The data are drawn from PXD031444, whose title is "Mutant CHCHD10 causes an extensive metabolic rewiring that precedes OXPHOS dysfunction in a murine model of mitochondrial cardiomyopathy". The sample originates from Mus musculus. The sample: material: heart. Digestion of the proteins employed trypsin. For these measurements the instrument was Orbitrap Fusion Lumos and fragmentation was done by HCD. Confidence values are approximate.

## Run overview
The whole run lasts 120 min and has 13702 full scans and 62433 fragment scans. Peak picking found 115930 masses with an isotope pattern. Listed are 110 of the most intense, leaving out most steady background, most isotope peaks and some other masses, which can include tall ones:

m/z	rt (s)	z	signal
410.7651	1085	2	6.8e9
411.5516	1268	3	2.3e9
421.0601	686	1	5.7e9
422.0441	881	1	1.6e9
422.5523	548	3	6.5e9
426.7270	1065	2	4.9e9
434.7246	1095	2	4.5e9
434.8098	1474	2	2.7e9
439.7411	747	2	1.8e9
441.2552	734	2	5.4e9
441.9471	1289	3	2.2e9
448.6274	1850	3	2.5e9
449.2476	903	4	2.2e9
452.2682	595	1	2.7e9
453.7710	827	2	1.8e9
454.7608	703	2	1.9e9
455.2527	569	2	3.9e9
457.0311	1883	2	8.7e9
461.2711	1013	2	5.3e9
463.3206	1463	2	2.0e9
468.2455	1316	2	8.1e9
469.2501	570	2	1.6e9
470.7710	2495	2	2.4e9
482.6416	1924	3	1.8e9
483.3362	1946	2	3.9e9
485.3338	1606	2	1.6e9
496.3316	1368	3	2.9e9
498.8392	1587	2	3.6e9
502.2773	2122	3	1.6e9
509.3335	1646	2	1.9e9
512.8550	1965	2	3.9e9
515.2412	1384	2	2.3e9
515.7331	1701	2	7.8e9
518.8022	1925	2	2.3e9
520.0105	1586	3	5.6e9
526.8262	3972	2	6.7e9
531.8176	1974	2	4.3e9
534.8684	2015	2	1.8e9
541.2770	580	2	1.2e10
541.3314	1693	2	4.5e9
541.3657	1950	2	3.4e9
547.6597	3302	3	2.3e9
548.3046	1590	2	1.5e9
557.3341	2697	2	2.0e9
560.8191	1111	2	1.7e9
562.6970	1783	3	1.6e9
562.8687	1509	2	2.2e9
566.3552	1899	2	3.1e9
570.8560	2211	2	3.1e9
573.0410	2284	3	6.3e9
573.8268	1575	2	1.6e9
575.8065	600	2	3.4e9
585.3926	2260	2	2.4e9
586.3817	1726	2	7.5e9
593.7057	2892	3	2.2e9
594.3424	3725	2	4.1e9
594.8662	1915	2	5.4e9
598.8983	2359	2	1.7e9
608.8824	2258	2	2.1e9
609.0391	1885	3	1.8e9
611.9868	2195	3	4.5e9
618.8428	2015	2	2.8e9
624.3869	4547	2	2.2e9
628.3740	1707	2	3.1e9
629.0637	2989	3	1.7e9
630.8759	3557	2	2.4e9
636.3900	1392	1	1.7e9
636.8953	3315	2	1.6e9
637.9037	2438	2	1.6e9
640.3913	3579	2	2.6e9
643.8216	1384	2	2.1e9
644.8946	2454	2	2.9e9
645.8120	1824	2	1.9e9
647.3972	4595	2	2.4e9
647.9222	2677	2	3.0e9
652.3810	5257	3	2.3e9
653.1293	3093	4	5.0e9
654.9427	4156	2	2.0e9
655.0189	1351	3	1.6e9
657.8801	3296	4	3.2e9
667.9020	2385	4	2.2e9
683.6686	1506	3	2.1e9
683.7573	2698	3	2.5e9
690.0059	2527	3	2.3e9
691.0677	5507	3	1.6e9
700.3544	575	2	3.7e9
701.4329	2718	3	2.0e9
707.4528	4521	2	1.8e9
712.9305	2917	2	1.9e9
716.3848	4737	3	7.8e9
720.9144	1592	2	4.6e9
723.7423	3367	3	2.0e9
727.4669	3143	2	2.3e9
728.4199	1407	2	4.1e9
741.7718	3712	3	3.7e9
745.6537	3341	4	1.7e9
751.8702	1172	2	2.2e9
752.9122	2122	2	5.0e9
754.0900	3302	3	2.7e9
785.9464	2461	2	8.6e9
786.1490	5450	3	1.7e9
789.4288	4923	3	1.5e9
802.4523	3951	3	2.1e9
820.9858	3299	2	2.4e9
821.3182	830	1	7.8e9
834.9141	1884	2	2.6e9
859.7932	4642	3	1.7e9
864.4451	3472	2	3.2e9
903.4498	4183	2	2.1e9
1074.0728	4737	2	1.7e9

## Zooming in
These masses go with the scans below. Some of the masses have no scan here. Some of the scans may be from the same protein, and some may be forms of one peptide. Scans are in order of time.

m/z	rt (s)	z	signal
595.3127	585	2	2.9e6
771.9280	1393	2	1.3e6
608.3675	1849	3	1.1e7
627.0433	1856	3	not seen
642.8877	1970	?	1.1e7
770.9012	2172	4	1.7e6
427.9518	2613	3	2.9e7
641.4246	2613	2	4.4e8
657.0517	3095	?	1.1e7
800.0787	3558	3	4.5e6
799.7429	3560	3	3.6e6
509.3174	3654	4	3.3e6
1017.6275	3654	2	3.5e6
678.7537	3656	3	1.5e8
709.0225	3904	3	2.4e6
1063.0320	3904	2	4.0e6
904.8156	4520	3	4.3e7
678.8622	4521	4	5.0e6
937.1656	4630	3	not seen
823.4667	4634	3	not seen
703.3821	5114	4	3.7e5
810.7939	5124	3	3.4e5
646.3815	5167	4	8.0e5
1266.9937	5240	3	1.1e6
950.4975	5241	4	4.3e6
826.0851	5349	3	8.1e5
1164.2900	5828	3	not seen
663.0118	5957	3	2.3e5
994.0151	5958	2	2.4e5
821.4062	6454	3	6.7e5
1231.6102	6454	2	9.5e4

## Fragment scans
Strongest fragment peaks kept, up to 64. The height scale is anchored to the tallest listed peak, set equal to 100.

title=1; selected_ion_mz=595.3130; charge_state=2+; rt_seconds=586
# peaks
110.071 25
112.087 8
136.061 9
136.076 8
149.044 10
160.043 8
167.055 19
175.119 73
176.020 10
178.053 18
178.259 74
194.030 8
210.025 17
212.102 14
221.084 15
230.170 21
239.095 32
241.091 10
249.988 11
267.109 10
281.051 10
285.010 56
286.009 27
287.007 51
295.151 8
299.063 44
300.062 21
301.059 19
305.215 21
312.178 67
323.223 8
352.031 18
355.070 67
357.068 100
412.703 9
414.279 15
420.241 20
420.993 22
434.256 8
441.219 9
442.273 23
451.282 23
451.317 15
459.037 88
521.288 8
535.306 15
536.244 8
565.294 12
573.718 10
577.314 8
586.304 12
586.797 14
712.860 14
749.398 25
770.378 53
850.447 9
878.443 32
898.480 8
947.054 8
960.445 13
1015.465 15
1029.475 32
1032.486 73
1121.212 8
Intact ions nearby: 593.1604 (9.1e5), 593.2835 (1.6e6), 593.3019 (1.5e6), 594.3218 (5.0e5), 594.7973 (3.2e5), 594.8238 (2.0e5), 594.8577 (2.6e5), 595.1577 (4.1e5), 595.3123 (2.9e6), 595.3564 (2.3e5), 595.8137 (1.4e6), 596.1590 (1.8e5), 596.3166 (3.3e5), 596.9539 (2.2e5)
Peak annotations: y(1) (175.119) | y(2) (312.178) | y(6) (770.378) | b(5) (878.443) | b(4) (749.398) | H immonium (110.071) | intact tag (305.215) | b(1) (420.241) | precursor-17^2 (586.797) | precursor-18^2 (586.304) | a(5) (850.447) | y(3) (441.219) | b(2) (521.288) | R-17 immonium (112.087) | y(2)-17 (295.151)
Rank 1: (+304.21)-DTVEEHR, 0.99
Protein: Tryptophan--tRNA ligase, cytoplasmic (Wars1, P32921)

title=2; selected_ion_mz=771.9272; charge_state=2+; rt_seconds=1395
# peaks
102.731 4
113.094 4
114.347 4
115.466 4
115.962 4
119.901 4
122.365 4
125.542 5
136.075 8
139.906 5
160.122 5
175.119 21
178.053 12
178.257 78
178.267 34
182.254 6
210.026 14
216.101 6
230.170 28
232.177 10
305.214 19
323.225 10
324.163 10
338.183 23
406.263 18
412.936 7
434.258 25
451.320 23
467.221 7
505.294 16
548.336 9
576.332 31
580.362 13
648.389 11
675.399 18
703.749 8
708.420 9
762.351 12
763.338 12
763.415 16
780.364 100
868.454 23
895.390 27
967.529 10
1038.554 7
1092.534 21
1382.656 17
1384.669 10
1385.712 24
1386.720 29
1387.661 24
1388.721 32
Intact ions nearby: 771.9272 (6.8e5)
Peak annotations: b(3) (576.332) | b(1) (434.258) | y(4) (868.454) | y(1) (451.320) | b(7) (1092.534) | intact tag (305.214) | b(4) (675.399) | a(1) (406.263) | b(2) (505.294) | precursor-17^2 (763.415) | y(2) (580.362) | y(5) (967.529) | a(3) (548.336) | y(3) (708.420) | y(6) (1038.554)
Rank 1: (+304.21)-EAAVC(+57.02)QEK(+304.21), 0.99
Protein: Cation-independent mannose-6-phosphate receptor (Igf2r, Q07113)
Probably mixed in: (+304.21)-TLEDQANEYR, charge 2, m/z 771.89; its peaks: y(1) (175.119) | y(2) (338.183) | y(3) (467.221) | b(3) (648.389) | y(6) (780.364) | y(7) (895.390)

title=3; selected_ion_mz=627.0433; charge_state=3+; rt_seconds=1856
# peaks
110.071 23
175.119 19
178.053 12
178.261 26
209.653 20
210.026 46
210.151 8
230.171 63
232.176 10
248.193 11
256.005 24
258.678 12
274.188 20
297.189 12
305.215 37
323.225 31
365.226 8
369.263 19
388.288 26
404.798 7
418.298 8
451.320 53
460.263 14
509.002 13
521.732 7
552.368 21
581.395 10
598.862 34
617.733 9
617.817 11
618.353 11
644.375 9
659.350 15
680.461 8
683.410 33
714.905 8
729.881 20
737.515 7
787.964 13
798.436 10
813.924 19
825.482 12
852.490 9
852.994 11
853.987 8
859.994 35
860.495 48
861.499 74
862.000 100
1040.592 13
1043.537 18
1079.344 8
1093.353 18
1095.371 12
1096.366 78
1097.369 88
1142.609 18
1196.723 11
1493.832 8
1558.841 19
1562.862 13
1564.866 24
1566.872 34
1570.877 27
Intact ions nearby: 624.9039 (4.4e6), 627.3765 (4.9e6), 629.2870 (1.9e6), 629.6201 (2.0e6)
Peak annotations: y(1) (451.320) | intact tag (305.215) | b(6)^2 (598.862) | y(3) (683.410) | y(2) (552.368) | b(1)^2 (369.263) | y(8) (1142.609) | y(7) (1043.537) | b(6) (1196.723) | y(4) (798.436) | b(8)^2 (714.905) | b(1) (737.515)
Rank 1: (+304.21)-K(+304.21)VGTSDMTK(+304.21), 0.99
Protein: Cation-independent mannose-6-phosphate receptor (Igf2r, Q07113)

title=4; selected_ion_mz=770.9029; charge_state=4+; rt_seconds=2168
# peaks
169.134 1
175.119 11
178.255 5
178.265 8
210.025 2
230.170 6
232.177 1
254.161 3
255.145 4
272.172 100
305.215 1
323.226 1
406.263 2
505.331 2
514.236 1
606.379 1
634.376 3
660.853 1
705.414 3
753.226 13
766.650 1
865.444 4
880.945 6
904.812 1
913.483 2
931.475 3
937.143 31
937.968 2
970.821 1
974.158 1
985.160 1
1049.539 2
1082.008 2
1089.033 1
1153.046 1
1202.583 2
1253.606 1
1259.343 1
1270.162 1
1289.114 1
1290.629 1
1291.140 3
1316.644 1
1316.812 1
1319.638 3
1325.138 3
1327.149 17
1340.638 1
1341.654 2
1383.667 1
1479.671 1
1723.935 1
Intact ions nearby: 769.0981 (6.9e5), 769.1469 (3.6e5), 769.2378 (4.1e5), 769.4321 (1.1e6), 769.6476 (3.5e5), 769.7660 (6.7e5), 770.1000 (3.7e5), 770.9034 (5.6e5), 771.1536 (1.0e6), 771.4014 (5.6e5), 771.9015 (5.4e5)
Peak annotations: y(2) (272.172) | b(19)^3 (937.143) | y(1) (175.119) | b(13)^2 (880.945) | y(2)-17 (255.145) | b(5) (865.444) | b(3) (634.376) | y(2)-18 (254.161) | b(4) (705.414) | b(1) (406.263) | b(14)^2 (937.968) | b(16)^2 (1082.008) | b(2) (505.331) | y(8)^2 (660.853) | intact tag (305.215) | precursor-17^4 (766.650) | a(3) (606.379)
Rank 1: (+304.21)-TVEAC(+57.02)PVIREEGDNC(+57.02)QVK(+304.21)DPR, 0.99
Protein: Cation-independent mannose-6-phosphate receptor (Igf2r, Q07113)

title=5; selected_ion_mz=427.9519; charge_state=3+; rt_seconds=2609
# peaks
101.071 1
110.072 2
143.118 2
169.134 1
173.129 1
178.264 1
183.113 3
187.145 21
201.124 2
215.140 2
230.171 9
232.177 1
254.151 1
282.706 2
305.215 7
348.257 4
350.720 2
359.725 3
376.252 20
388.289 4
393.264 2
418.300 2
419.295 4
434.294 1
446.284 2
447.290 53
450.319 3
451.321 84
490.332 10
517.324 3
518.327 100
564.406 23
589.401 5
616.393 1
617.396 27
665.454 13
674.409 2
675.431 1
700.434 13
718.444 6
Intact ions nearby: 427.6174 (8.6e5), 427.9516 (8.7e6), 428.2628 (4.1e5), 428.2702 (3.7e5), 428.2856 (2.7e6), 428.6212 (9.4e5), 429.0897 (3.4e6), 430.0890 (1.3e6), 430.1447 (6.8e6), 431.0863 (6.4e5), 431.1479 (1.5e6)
Peak annotations: b(3) (518.327) | y(1) (451.321) | b(2) (447.290) | b(4) (617.396) | y(2) (564.406) | internal TL-28 (187.145) | b(1) (376.252) | y(3) (665.454) | b(5)-18 (700.434) | a(3) (490.332) | intact tag (305.215) | b(5) (718.444) | a(4) (589.401) | a(1) (348.257) | a(2) (419.295) | internal VT-18 (183.113) | internal VT (201.124) | y(2)^2 (282.706) | internal TL (215.140) | internal VT-28 (173.129) | y(1)-17 (434.294)
Rank 1: (+304.21)-AAAVTLK(+304.21), 0.99
Protein: Pyruvate dehydrogenase protein X component, mitochondrial (Pdhx, Q8BKZ9)

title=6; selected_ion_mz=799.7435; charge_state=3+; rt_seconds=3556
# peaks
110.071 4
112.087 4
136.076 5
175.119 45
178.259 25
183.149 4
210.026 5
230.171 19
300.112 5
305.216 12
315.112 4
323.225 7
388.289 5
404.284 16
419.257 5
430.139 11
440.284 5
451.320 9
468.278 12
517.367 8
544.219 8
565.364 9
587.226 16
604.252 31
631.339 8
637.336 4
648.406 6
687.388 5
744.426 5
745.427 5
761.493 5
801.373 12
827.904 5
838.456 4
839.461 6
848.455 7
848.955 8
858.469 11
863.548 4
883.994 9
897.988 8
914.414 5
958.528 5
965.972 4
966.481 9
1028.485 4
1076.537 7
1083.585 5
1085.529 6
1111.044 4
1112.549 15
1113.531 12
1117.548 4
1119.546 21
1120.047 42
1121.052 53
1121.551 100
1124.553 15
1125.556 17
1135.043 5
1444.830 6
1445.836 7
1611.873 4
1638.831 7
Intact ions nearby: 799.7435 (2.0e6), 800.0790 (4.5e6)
Peak annotations: y(1) (175.119) | y(5) (604.252) | y(10) iso1 (1125.556) | y(5)-17 (587.226) | y(10) (1124.553) | intact tag (305.216) | b(1) (468.278) | b(4) (858.469) | internal PGC(+57.02)D (430.139) | b(2) (631.339) | y(8) (914.414) | a(1) (440.284) | Y immonium (136.076) | b(3) (744.426) | b(7)^2 (637.336) | R-17 immonium (112.087) | internal PGC(+57.02) (315.112)
Rank 1: (+304.21)-YYLNVC(+57.02)RPLNPVPGC(+57.02)DR, 0.99
Protein: Cation-independent mannose-6-phosphate receptor (Igf2r, Q07113)

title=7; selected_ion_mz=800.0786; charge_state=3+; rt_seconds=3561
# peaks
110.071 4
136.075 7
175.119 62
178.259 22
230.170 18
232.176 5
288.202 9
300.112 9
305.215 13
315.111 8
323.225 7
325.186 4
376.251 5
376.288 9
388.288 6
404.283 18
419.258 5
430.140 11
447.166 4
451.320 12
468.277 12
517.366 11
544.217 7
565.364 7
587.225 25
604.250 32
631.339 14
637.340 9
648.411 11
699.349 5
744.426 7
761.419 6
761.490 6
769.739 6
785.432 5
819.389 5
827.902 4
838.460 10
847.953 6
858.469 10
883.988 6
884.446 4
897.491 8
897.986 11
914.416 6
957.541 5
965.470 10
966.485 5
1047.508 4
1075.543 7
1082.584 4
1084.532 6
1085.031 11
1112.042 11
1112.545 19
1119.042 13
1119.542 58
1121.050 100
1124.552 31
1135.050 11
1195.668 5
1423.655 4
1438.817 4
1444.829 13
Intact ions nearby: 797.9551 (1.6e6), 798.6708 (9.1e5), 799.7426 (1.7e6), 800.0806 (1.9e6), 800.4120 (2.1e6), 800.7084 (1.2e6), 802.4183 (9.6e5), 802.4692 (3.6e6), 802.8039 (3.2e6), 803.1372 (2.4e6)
Peak annotations: y(1) (175.119) | y(5) (604.250) | y(10) (1124.552) | y(5)-17 (587.225) | b(2) (631.339) | intact tag (305.215) | b(1) (468.277) | internal PGC(+57.02)D (430.140) | b(12)^2 iso1 (897.986) | y(16)^2 (965.470) | b(4) (858.469) | b(7)^2 (637.340) | b(12)^2 (897.491) | internal PGC(+57.02) (315.111) | b(3) (744.426) | Y immonium (136.075) | b(11)^2 (847.953) | y(8) (914.416) | b(5) (957.541) | y(12)-17 (1423.655) | internal PLN (325.186)
Rank 1: (+304.21)-YYLNVC(+57.02)RPLNPVPGC(+57.02)DR via the M+1 peak, 0.99
Protein: Cation-independent mannose-6-phosphate receptor (Igf2r, Q07113)

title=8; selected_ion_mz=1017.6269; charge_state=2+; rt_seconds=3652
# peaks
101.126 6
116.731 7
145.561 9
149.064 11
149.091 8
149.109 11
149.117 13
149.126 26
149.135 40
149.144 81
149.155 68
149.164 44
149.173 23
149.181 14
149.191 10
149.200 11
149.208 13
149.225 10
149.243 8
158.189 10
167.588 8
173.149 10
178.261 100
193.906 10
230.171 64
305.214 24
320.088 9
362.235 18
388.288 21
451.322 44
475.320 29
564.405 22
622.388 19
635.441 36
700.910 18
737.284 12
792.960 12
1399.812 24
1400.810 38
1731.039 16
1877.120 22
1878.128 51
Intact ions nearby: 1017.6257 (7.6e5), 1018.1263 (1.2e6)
Peak annotations: y(1) (451.322) | b(7) iso1 (1400.810) | y(3) (635.441) | b(2) (475.320) | intact tag (305.214) | b(7) (1399.812) | y(2) (564.405) | b(3) (622.388) | b(1) (362.235)
Rank 1: (+304.21)-GIFTK(+304.21)EDALK(+304.21), 0.99
Protein: Pyruvate dehydrogenase protein X component, mitochondrial (Pdhx, Q8BKZ9)

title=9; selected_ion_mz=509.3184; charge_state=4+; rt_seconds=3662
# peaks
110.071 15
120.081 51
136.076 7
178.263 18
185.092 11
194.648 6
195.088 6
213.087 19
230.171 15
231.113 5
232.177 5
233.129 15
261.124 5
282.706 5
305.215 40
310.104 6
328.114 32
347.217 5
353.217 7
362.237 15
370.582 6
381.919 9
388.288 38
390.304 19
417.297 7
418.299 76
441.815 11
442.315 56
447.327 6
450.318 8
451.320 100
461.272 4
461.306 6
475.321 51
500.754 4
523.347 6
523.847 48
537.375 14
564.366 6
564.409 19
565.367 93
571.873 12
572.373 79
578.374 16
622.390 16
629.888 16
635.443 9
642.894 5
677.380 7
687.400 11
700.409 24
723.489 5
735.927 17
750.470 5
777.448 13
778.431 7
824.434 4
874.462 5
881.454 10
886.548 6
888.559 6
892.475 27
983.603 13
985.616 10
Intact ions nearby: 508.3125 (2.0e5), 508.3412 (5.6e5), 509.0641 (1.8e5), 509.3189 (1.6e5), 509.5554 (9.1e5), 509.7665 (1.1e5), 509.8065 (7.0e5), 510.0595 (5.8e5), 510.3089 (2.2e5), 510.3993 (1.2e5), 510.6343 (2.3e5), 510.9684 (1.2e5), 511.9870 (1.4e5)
Same neutral mass as scan 8, at another charge and at about the same time. The peaks in common include that scan's b(1), b(2), b(3), y(1), y(2) and y(3).
Peak annotations: y(1) (451.320) | b(2) (475.321) | F immonium (120.081) | intact tag (305.215) | b(7)^2 (700.409) | y(2) (564.409) | b(8)^2 (735.927) | b(5)^2 (578.374) | b(3) (622.390) | b(1) (362.237) | y(3) (635.443) | internal TK(+304.21)ED (778.431) | internal K(+304.21)ED (677.380) | a(2) (447.327) | b(6)^2 (642.894) | y(4) (750.470) | y(2)^2 (282.706)
Rank 1: (+304.21)-GIFTK(+304.21)EDALK(+304.21), 0.99
Protein: Pyruvate dehydrogenase protein X component, mitochondrial (Pdhx, Q8BKZ9)

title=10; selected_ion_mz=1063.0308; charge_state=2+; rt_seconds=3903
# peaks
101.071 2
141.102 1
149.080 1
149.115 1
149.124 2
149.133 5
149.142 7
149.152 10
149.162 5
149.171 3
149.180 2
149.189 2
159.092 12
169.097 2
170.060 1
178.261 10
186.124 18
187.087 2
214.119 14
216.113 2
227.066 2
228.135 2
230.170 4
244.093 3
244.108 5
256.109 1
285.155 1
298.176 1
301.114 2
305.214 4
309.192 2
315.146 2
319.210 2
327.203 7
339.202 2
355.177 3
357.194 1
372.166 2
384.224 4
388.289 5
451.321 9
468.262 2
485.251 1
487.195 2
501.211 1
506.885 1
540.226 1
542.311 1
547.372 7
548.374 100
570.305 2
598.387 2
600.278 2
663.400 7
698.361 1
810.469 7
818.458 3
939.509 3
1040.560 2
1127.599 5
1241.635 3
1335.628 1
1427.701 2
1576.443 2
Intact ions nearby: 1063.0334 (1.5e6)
Peak annotations: y(2) (548.374) | a(2) (186.124) | b(2) (214.119) | W immonium (159.092) | y(1) (451.321) | b(3) (327.203) | y(3) (663.400) | y(4) (810.469) | y(7) (1127.599) | internal GW (244.108) | intact tag (305.214) | b(4) (384.224) | internal QD (244.093) | y(8) (1241.635) | y(5) (939.509) | internal WQ (315.146) | internal GWQ (372.166) | b(5) (570.305) | y(6) (1040.560) | y(10) (1427.701) | internal DAN (301.114) | internal GW-28 (216.113) | b(3)-18 (309.192) | Q immonium (101.071) | internal GWQD (487.195) | a(5) (542.311) | internal WQDA (501.211) | internal LGW (357.194) | b(6) (698.361) | internal LGWQ (485.251)
Rank 1: NVLGWQDANSTEFDPK(+304.21), 0.99
Protein: CTP synthase 1 (Ctps1, P70698)

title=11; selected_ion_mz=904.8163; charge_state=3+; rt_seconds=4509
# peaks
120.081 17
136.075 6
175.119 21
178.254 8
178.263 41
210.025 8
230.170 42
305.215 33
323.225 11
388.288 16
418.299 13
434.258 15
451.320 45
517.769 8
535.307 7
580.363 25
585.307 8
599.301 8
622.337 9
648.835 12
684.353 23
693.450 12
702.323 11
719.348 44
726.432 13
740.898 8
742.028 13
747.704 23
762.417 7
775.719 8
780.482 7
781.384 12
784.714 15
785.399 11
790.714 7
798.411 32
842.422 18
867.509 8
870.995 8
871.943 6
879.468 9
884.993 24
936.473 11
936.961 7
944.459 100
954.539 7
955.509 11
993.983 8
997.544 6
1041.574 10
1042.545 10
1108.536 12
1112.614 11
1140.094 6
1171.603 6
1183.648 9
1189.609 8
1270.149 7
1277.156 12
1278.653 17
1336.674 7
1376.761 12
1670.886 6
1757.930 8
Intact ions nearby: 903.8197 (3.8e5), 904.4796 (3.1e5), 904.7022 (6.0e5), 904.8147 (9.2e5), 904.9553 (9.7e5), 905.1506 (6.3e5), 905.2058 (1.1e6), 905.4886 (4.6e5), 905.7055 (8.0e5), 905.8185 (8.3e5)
Peak annotations: y(8) (944.459) | y(6) (719.348) | intact tag (305.215) | b(10)^2 (884.993) | y(1) (175.119) | b(5) (842.422) | F immonium (120.081) | b(1) (434.258) | y(9) (1376.761) | b(4) (785.399) | b(6) (955.509) | y(6)-17 (702.323) | b(7) (1042.545) | y(12)^2 (879.468) | b(3) (622.337) | b(8) (1189.609) | y(12) (1757.930) | b(9) (1336.674) | b(2) (535.307) | y(10)^2 (762.417) | y(11) (1670.886) | y(17)^2 (1140.094) | b(8)-18 (1171.603) | Y immonium (136.075) | b(12)^2 (997.544)
Rank 1: (+304.21)-ETSYGLSFFK(+304.21)PQPGNFER, 0.99
Protein: Sorting and assembly machinery component 50 homolog (Samm50, Q8BGH2)

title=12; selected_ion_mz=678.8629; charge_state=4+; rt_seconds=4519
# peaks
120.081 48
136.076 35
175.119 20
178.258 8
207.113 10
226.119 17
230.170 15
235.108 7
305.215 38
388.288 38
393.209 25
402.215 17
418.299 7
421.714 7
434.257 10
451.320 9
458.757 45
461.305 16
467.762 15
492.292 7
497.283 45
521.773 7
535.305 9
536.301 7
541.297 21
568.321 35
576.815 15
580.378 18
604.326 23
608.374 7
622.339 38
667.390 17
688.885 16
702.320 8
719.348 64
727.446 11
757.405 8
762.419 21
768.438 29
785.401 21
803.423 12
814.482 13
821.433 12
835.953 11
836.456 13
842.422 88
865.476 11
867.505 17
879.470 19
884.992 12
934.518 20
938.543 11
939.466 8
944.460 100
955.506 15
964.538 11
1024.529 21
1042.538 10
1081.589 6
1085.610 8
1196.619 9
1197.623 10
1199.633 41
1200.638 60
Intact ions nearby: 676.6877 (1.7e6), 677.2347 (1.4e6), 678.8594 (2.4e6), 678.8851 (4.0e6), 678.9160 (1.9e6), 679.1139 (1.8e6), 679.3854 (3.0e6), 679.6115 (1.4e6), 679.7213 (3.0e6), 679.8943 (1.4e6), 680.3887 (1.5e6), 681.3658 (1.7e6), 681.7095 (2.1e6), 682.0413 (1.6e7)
Same neutral mass as scan 11, in a different charge state and at about the same time. The peaks in common include that scan's b(6), b(7), b(10)^2, y(1), y(6), y(8), y(10)^2 and y(12)^2.
Peak annotations: y(8) (944.460) | b(5) (842.422) | y(6) (719.348) | F immonium (120.081) | intact tag (305.215) | b(3) (622.339) | Y immonium (136.076) | b(3)-18 (604.326) | b(4) (785.401) | y(10)^2 (762.419) | b(7)-18 (1024.529) | y(1) (175.119) | y(12)^2 (879.470) | internal FK(+304.21) (580.378) | y(3)^2 (226.119) | y(9)^2 (688.885) | b(6) (955.506) | internal SFFK(+304.21) (814.482) | y(11)^2 iso1 (836.456) | b(10)^2 (884.992) | y(11)^2 (835.953) | internal FFK(+304.21) (727.446) | b(1) (434.257) | internal SF-28 (207.113) | b(7) (1042.538) | b(2) (535.305) | b(16)-17^2 (1196.619) | y(6)-17 (702.320) | a(4) (757.405) | internal SF (235.108)
Rank 1: (+304.21)-ETSYGLSFFK(+304.21)PQPGNFER, 0.99
Protein: Sorting and assembly machinery component 50 homolog (Samm50, Q8BGH2)

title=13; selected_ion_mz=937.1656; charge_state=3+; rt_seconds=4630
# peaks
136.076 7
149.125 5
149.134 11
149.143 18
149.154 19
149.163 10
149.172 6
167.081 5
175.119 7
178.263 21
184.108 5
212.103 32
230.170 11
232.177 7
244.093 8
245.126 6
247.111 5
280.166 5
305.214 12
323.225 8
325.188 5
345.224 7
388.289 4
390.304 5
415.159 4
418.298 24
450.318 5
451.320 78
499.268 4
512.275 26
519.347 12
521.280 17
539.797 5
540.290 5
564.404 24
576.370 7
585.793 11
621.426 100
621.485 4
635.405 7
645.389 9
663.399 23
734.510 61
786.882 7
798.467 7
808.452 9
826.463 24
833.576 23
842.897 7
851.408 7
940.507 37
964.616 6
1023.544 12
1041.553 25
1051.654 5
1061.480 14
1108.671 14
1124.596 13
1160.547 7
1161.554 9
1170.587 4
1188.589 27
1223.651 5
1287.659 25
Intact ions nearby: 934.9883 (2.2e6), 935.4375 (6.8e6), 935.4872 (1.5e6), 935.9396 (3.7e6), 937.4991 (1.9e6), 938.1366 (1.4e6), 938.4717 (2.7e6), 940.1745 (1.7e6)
Peak annotations: y(3) (621.426) | y(1) (451.320) | y(4) (734.510) | b(6) (940.507) | b(8) (1188.589) | b(7) (1041.553) | b(9) (1287.659) | b(5) (826.463) | y(2) (564.404) | b(1) (418.298) | b(4) (663.399) | y(5) (833.576) | y(8) (1108.671) | b(8)-64 (1124.596) | intact tag (305.214) | b(7)-18 (1023.544) | b(2) (519.347) | b(5)-18 (808.452) | b(4)-18 (645.389) | internal NE (244.093) | Y immonium (136.076) | a(5) (798.467) | a(4) (635.405) | b(3) (576.370) | y(6) (964.616) | a(1) (390.304) | internal M(+15.99)V (247.111) | y(7) (1051.654) | b(8)-18 (1170.587) | internal GNNE (415.159)
Rank 1: (+304.21)-LTGSYNTM(+15.99)VGNNEGSMVLGLK(+304.21), 0.99
Protein: Sorting and assembly machinery component 50 homolog (Samm50, Q8BGH2)

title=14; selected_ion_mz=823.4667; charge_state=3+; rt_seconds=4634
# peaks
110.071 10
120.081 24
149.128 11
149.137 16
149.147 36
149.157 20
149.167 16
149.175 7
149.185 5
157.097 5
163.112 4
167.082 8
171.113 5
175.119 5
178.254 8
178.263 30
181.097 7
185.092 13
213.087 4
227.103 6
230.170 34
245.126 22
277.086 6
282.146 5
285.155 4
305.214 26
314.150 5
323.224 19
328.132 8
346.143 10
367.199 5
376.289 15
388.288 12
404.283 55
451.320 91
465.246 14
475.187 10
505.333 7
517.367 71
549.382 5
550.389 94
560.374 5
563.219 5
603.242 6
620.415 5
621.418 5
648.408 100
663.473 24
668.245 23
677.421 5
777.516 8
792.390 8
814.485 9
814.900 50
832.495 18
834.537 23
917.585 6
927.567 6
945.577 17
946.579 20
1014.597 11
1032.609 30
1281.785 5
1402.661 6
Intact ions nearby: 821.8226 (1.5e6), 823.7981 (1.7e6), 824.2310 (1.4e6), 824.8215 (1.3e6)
Peak annotations: b(3) (648.408) | y(2) (550.389) | y(1) (451.320) | b(2) (517.367) | b(1) (404.283) | b(7) (1032.609) | intact tag (305.214) | y(3) (663.473) | y(5) (834.537) | b(6) iso1 (946.579) | b(5) (832.495) | b(6) (945.577) | a(1) (376.289) | internal PS (185.092) | b(7)-18 (1014.597) | internal PTM(+15.99)E (475.187) | internal PTM(+15.99) (346.143) | b(5)-18 (814.485) | y(4) (777.516) | internal PTM(+15.99)-18 (328.132) | internal PS-18 (167.082) | internal M(+15.99)E (277.086) | a(6) (917.585) | b(6)-18 (927.567) | internal PTM(+15.99)EQ (603.242) | internal PS-28 (157.097) | a(3) (620.415) | internal GNI (285.155)
Rank 1: (+304.21)-VLMPSLSPTM(+15.99)EQGNIVK(+304.21), 0.99
Protein: Pyruvate dehydrogenase protein X component, mitochondrial (Pdhx, Q8BKZ9)

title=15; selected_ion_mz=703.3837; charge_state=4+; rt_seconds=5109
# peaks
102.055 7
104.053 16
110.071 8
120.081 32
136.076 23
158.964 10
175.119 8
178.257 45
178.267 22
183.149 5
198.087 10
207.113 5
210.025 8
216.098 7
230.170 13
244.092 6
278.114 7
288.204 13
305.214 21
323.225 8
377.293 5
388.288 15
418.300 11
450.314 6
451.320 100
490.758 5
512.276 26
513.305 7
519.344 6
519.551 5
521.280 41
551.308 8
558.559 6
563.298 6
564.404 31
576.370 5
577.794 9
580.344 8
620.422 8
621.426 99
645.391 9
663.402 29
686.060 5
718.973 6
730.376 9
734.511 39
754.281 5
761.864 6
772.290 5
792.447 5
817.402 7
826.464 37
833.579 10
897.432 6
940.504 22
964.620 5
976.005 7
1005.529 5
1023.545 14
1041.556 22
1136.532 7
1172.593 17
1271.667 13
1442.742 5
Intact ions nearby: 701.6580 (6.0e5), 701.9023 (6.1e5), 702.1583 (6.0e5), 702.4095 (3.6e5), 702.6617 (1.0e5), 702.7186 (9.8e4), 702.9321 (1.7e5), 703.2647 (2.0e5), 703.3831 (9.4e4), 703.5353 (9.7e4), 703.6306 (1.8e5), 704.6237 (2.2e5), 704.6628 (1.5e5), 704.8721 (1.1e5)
Peak annotations: y(1) (451.320) | y(3) (621.426) | y(4) (734.511) | b(5) (826.464) | y(2) (564.404) | b(4) (663.402) | Y immonium (136.076) | b(7) (1041.556) | b(6) (940.504) | intact tag (305.214) | b(8) (1172.593) | M immonium (104.053) | b(7)-18 (1023.545) | b(9) (1271.667) | b(1) (418.300) | y(5) (833.579) | internal NT-18 (198.087) | b(4)-18 (645.391) | internal YN (278.114) | internal NT (216.098) | E immonium (102.055) | internal NE (244.092) | b(2) (519.344) | b(3) (576.370) | b(11) (1442.742)
Rank 1: (+304.21)-LTGSYNTMVGNNEGSM(+15.99)VLGLK(+304.21) via the M+1 peak, 0.80
Protein: Sorting and assembly machinery component 50 homolog (Samm50, Q8BGH2), if the peptide is right

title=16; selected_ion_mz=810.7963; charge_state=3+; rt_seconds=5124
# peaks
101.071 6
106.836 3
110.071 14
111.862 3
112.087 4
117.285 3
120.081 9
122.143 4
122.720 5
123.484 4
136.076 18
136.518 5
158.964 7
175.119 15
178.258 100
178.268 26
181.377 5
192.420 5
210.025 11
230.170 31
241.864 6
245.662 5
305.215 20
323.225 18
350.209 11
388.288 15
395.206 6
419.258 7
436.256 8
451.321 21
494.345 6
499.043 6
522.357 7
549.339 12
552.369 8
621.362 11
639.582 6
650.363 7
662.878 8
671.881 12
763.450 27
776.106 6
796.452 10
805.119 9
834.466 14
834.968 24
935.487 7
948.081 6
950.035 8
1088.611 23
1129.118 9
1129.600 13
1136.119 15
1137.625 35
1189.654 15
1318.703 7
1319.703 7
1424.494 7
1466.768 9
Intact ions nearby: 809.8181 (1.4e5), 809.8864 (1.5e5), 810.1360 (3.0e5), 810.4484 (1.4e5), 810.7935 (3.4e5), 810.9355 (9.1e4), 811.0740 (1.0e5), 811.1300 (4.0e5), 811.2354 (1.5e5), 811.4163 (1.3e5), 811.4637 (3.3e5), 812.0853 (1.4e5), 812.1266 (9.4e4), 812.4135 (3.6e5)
Peak annotations: y(7) (763.450) | b(9)^2 iso1 (834.968) | y(10) (1088.611) | intact tag (305.215) | Y immonium (136.076) | y(11) (1189.654) | y(1) (175.119) | b(9)^2 (834.466) | b(6)^2 (671.881) | b(5)^2 (621.362) | F immonium (120.081) | precursor-17^3 (805.119) | b(6)-18^2 (662.878) | y(12) iso1 (1319.703) | y(12) (1318.703) | b(1) (419.258) | y(6) (650.363) | y(3) (395.206) | R-17 immonium (112.087)
Rank 1: (+304.21)-NNK(+304.21)FETPLDLAALYGR, 0.99
Protein: Ankyrin repeat and SAM domain-containing protein 1A (Anks1a, P59672)

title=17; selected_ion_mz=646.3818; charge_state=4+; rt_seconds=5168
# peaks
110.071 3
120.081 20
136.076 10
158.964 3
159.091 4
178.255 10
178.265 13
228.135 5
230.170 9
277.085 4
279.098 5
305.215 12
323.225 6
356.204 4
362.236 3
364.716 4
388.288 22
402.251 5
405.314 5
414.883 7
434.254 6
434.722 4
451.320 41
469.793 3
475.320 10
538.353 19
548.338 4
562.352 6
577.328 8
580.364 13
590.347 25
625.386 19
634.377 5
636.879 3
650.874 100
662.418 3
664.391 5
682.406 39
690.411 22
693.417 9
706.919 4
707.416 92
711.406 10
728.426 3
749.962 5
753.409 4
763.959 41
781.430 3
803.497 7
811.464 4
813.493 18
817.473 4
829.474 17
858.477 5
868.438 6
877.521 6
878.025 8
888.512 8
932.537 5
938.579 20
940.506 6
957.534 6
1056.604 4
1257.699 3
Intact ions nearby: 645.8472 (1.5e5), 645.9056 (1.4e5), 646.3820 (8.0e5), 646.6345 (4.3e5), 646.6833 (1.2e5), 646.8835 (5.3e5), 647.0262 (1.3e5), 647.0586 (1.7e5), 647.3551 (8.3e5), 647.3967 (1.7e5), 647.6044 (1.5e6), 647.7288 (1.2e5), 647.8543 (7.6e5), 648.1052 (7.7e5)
Peak annotations: b(6)^2 (650.874) | b(7)^2 (707.416) | y(1) (451.320) | b(8)^2 (763.959) | y(4) (682.406) | b(3) (590.347) | F immonium (120.081) | y(2) (538.353) | y(3) (625.386) | b(9)^2 (813.493) | y(5) (829.474) | intact tag (305.215) | Y immonium (136.076) | internal YDK(+304.21) (711.406) | b(2) (475.320) | b(10)^2 iso1 (878.025) | b(5) (868.438) | y(6) (957.534) | a(3) (562.352) | b(10)^2 (877.521) | y(6)-17 (940.506) | internal VQ (228.135) | y(4)-18 (664.391) | internal DY (279.098) | y(7) (1056.604) | internal DK(+304.21) (548.338) | b(4) (753.409) | y(5)-18 (811.464) | b(1) (362.236)
Rank 1: (+304.21)-GIDYDK(+304.21)LIVQFGSSK(+304.21), 0.99
Protein: Tryptophan--tRNA ligase, cytoplasmic (Wars1, P32921)

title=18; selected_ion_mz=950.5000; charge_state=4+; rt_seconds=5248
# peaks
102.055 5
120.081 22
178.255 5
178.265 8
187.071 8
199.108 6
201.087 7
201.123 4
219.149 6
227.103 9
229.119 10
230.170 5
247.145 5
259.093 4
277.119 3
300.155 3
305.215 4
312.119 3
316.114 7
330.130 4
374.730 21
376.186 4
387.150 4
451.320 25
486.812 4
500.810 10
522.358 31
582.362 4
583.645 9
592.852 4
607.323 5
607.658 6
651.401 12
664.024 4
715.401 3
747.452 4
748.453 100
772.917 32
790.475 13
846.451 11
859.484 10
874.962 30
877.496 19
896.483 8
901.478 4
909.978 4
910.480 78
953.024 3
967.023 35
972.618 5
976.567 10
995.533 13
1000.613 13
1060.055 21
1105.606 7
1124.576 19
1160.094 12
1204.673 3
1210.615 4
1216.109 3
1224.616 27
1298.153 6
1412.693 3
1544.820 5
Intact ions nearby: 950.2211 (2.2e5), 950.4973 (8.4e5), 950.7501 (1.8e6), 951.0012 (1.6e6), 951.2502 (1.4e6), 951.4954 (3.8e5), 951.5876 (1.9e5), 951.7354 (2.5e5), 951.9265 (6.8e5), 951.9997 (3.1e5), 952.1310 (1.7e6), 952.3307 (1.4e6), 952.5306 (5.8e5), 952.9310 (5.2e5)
Peak annotations: y(4) (748.453) | b(15)^2 (910.480) | b(16)^2 (967.023) | b(12)^2 (772.917) | y(2) (522.358) | b(14)^2 (874.962) | b(21)^2 (1224.616) | y(1) (451.320) | F immonium (120.081) | b(18)^2 (1060.055) | y(4)^2 (374.730) | y(5) (877.496) | b(19)^2 (1124.576) | b(17)^2 (995.533) | b(6) (1000.613) | b(4) (790.475) | y(3) (651.401) | b(20)^2 (1160.094) | b(13)^2 (846.451) | y(5)-18 (859.484) | internal VE (229.119) | b(6)^2 (500.810) | y(6) (976.567) | internal EP (227.103) | internal GE (187.071) | y(7) (1105.606) | internal GEE (316.114) | internal EA (201.087) | internal EP-28 (199.108) | internal FV-28 (219.149) | b(22)^2 (1298.153) | b(12) (1544.820) | a(6) (972.618) | internal FV (247.145) | E immonium (102.055) | b(15)-18^2 (901.478) | internal EFV (376.186) | internal EEA (330.130) | internal SL (201.123) | b(8)^2 (592.852) | intact tag (305.215) | internal EE (259.093) | internal GEEA (387.150) | internal EF (277.119) | b(11)^2 (715.401) | internal LGE (300.155) | b(21)-17^2 (1216.109) | y(8) (1204.673) | internal EEA-18 (312.119)
Rank 1: (+304.21)-RSLEPLPSSGTDFGALGEEAEFVEVEPEAK(+304.21), 0.99
Protein: Sorting and assembly machinery component 50 homolog (Samm50, Q8BGH2)

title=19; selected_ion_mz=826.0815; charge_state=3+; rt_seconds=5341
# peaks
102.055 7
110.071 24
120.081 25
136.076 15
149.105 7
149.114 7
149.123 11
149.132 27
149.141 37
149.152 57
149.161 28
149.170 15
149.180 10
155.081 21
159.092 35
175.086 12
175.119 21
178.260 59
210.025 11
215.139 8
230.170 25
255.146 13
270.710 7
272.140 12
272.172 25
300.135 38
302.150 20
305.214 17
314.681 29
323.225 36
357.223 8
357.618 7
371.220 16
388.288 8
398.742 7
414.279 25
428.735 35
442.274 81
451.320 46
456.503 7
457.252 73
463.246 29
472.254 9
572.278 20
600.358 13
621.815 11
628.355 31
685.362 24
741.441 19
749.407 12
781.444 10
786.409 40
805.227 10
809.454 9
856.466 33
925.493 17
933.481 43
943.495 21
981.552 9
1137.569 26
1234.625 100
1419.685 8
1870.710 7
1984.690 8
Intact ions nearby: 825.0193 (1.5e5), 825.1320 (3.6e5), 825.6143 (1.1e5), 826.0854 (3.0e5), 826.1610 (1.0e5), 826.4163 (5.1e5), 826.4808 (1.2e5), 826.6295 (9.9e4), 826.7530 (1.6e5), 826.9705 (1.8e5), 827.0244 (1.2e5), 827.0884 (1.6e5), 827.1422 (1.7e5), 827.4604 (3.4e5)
Peak annotations: -
Rank 1: unassigned

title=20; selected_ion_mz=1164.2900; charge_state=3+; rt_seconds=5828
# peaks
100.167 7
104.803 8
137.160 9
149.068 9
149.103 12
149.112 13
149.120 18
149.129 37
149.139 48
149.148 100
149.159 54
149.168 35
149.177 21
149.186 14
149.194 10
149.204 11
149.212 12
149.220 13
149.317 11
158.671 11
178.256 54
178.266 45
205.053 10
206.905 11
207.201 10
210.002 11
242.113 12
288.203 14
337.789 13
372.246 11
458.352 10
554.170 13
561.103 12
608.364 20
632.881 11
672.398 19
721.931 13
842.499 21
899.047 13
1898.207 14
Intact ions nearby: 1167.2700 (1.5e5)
Peak annotations: b(9)^2 (842.499) | b(5)^2 (608.364) | b(6)^2 (672.398) | y(2) (288.203) | b(7)^2 (721.931) | b(10)^2 (899.047)
Rank 1: (+304.21)-LSYK(+304.21)DQVLQLVYENGSPC(+57.02)PSLSDLR via the M+1 peak, 0.45; (+304.21)-LSYK(+304.21)DQVLQLVYEN(+0.98)GSPC(+57.02)PSLSDLR, 0.40
The 1 Da shift has two readings: isotope or deamidation.
Protein: Cation-independent mannose-6-phosphate receptor (Igf2r, Q07113)

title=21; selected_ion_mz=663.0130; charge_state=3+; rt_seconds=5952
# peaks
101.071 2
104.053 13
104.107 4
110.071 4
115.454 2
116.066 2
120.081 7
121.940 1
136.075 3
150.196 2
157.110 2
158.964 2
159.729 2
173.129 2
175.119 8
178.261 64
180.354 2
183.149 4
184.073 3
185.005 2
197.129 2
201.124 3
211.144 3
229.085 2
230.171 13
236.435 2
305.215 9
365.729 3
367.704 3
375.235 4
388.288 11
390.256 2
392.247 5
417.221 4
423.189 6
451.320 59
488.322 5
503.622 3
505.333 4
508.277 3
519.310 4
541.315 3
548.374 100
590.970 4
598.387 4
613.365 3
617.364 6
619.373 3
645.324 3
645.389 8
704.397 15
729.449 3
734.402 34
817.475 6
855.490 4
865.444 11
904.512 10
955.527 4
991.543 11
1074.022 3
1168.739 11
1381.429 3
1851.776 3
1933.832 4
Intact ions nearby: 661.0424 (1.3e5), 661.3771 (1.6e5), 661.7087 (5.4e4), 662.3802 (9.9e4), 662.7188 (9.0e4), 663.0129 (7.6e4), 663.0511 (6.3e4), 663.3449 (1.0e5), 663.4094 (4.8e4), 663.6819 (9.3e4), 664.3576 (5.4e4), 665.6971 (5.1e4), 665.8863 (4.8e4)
Peak annotations: b(4) (734.402) | y(6) (704.397) | M immonium (104.053) | b(5) (865.444) | y(9) (991.543) | y(8) (904.512) | intact tag (305.215) | y(1) (175.119) | y(7) (817.475) | y(5) (617.364) | b(1) (392.247) | y(4) (488.322) | b(2) (505.333) | y(3) (375.235) | b(3) (619.373) | y(1)-18 (157.110)
Rank 1: (+304.21)-SINDMMSSLSELTVR, 0.99
Protein: Dedicator of cytokinesis protein 1 (Dock1, Q8BUR4)

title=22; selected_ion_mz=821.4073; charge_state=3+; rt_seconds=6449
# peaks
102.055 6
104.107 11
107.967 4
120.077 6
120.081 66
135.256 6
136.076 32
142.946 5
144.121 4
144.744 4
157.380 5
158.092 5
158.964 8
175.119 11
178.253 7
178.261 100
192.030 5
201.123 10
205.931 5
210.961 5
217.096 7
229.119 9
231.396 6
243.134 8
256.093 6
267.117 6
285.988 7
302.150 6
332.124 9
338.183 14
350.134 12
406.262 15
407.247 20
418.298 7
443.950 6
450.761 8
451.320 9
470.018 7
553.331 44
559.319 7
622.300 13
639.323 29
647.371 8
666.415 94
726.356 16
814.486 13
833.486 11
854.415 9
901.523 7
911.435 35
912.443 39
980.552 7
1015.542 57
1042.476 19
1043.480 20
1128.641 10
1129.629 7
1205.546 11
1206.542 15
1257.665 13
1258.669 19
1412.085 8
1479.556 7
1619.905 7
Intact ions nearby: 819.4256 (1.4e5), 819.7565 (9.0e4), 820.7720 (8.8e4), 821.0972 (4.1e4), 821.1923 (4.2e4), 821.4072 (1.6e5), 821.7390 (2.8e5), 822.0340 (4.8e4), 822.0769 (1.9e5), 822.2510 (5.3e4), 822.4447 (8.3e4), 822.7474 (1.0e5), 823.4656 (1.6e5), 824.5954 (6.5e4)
Peak annotations: b(3) (666.415) | F immonium (120.081) | b(6) (1015.542) | b(2) (553.331) | y(8) iso1 (912.443) | y(8) (911.435) | Y immonium (136.076) | y(5) (639.323) | y(9) iso1 (1043.480) | b(8) iso1 (1258.669) | y(9) (1042.476) | y(6) (726.356) | b(1) (406.262) | y(10) iso1 (1206.542) | y(2) (338.183) | b(8) (1257.665) | y(5)-17 (622.300) | internal FSD (350.134) | y(1) (175.119) | y(10) (1205.546) | internal DL-28 (201.123) | internal FSD-18 (332.124) | internal DL (229.119) | y(7) (854.415) | internal LE (243.134) | internal PGF (302.150) | E immonium (102.055) | y(1)-17 (158.092)
Rank 1: (+304.21)-TFIFSDLEYMGQSPGFYR, 0.99
Protein: Tryptophan--tRNA ligase, cytoplasmic (Wars1, P32921)

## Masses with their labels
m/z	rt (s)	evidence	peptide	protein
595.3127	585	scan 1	(+304.21)-DTVEEHR	Wars1
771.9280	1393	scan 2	(+304.21)-EAAVC(+57.02)QEK(+304.21)	Igf2r
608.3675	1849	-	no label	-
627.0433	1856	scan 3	(+304.21)-K(+304.21)VGTSDMTK(+304.21)	Igf2r
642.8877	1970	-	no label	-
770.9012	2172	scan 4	(+304.21)-TVEAC(+57.02)PVIREEGDNC(+57.02)QVK(+304.21)DPR	Igf2r
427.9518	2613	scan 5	(+304.21)-AAAVTLK(+304.21)	Pdhx
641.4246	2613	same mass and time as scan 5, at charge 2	(+304.21)-AAAVTLK(+304.21)	Pdhx
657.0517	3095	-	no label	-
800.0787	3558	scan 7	(+304.21)-YYLNVC(+57.02)RPLNPVPGC(+57.02)DR via the M+1 peak	Igf2r
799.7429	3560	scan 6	(+304.21)-YYLNVC(+57.02)RPLNPVPGC(+57.02)DR	Igf2r
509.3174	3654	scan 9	(+304.21)-GIFTK(+304.21)EDALK(+304.21)	Pdhx
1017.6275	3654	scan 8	(+304.21)-GIFTK(+304.21)EDALK(+304.21)	Pdhx
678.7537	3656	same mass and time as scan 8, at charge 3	(+304.21)-GIFTK(+304.21)EDALK(+304.21)	Pdhx
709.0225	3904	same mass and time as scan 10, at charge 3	NVLGWQDANSTEFDPK(+304.21)	Ctps1
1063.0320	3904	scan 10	NVLGWQDANSTEFDPK(+304.21)	Ctps1
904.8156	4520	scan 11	(+304.21)-ETSYGLSFFK(+304.21)PQPGNFER	Samm50
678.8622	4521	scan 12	(+304.21)-ETSYGLSFFK(+304.21)PQPGNFER	Samm50
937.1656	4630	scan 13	(+304.21)-LTGSYNTM(+15.99)VGNNEGSMVLGLK(+304.21)	Samm50
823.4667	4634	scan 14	(+304.21)-VLMPSLSPTM(+15.99)EQGNIVK(+304.21)	Pdhx
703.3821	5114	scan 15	(+304.21)-LTGSYNTMVGNNEGSM(+15.99)VLGLK(+304.21) via the M+1 peak (uncertain)	Samm50, if the peptide is right
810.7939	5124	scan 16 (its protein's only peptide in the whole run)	(+304.21)-NNK(+304.21)FETPLDLAALYGR	Anks1a (rests on one peptide)
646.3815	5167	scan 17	(+304.21)-GIDYDK(+304.21)LIVQFGSSK(+304.21)	Wars1
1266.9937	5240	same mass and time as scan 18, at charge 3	(+304.21)-RSLEPLPSSGTDFGALGEEAEFVEVEPEAK(+304.21)	Samm50
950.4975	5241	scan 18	(+304.21)-RSLEPLPSSGTDFGALGEEAEFVEVEPEAK(+304.21)	Samm50
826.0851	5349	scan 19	no label	-
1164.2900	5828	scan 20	(+304.21)-LSYK(+304.21)DQVLQLVYENGSPC(+57.02)PSLSDLR via the M+1 peak (uncertain)	Igf2r
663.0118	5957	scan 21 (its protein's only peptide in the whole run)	(+304.21)-SINDMMSSLSELTVR	Dock1 (rests on one peptide)
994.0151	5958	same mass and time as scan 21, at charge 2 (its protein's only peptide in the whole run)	(+304.21)-SINDMMSSLSELTVR	Dock1 (rests on one peptide)
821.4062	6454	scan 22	(+304.21)-TFIFSDLEYMGQSPGFYR	Wars1
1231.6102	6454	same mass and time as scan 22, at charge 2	(+304.21)-TFIFSDLEYMGQSPGFYR	Wars1

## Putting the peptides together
- Scans 1, 17 and 22: 3 peptides of Tryptophan--tRNA ligase, cytoplasmic (Wars1, P32921). These scans cover residues 101-115, 236-253 and 386-392 of its 481 residues.
- Scans 2, 3, 4, 6, 7 and 20: 5 peptides of Cation-independent mannose-6-phosphate receptor (Igf2r, Q07113). These scans cover residues 373-380, 802-818, 1206-1226, 1574-1598 and 2199-2207 of its 2483 residues.
- Scans 5, 8, 9 and 14: 3 peptides of Pyruvate dehydrogenase protein X component, mitochondrial (Pdhx, Q8BKZ9). These scans cover residues 59-75, 209-218 and 335-341 of its 501 residues.
- Scans 11, 12, 13 and 18: 3 peptides of Sorting and assembly machinery component 50 homolog (Samm50, Q8BGH2). These scans cover residues 7-36, 128-148 and 169-186 of its 469 residues. Scan 15 may belong here too.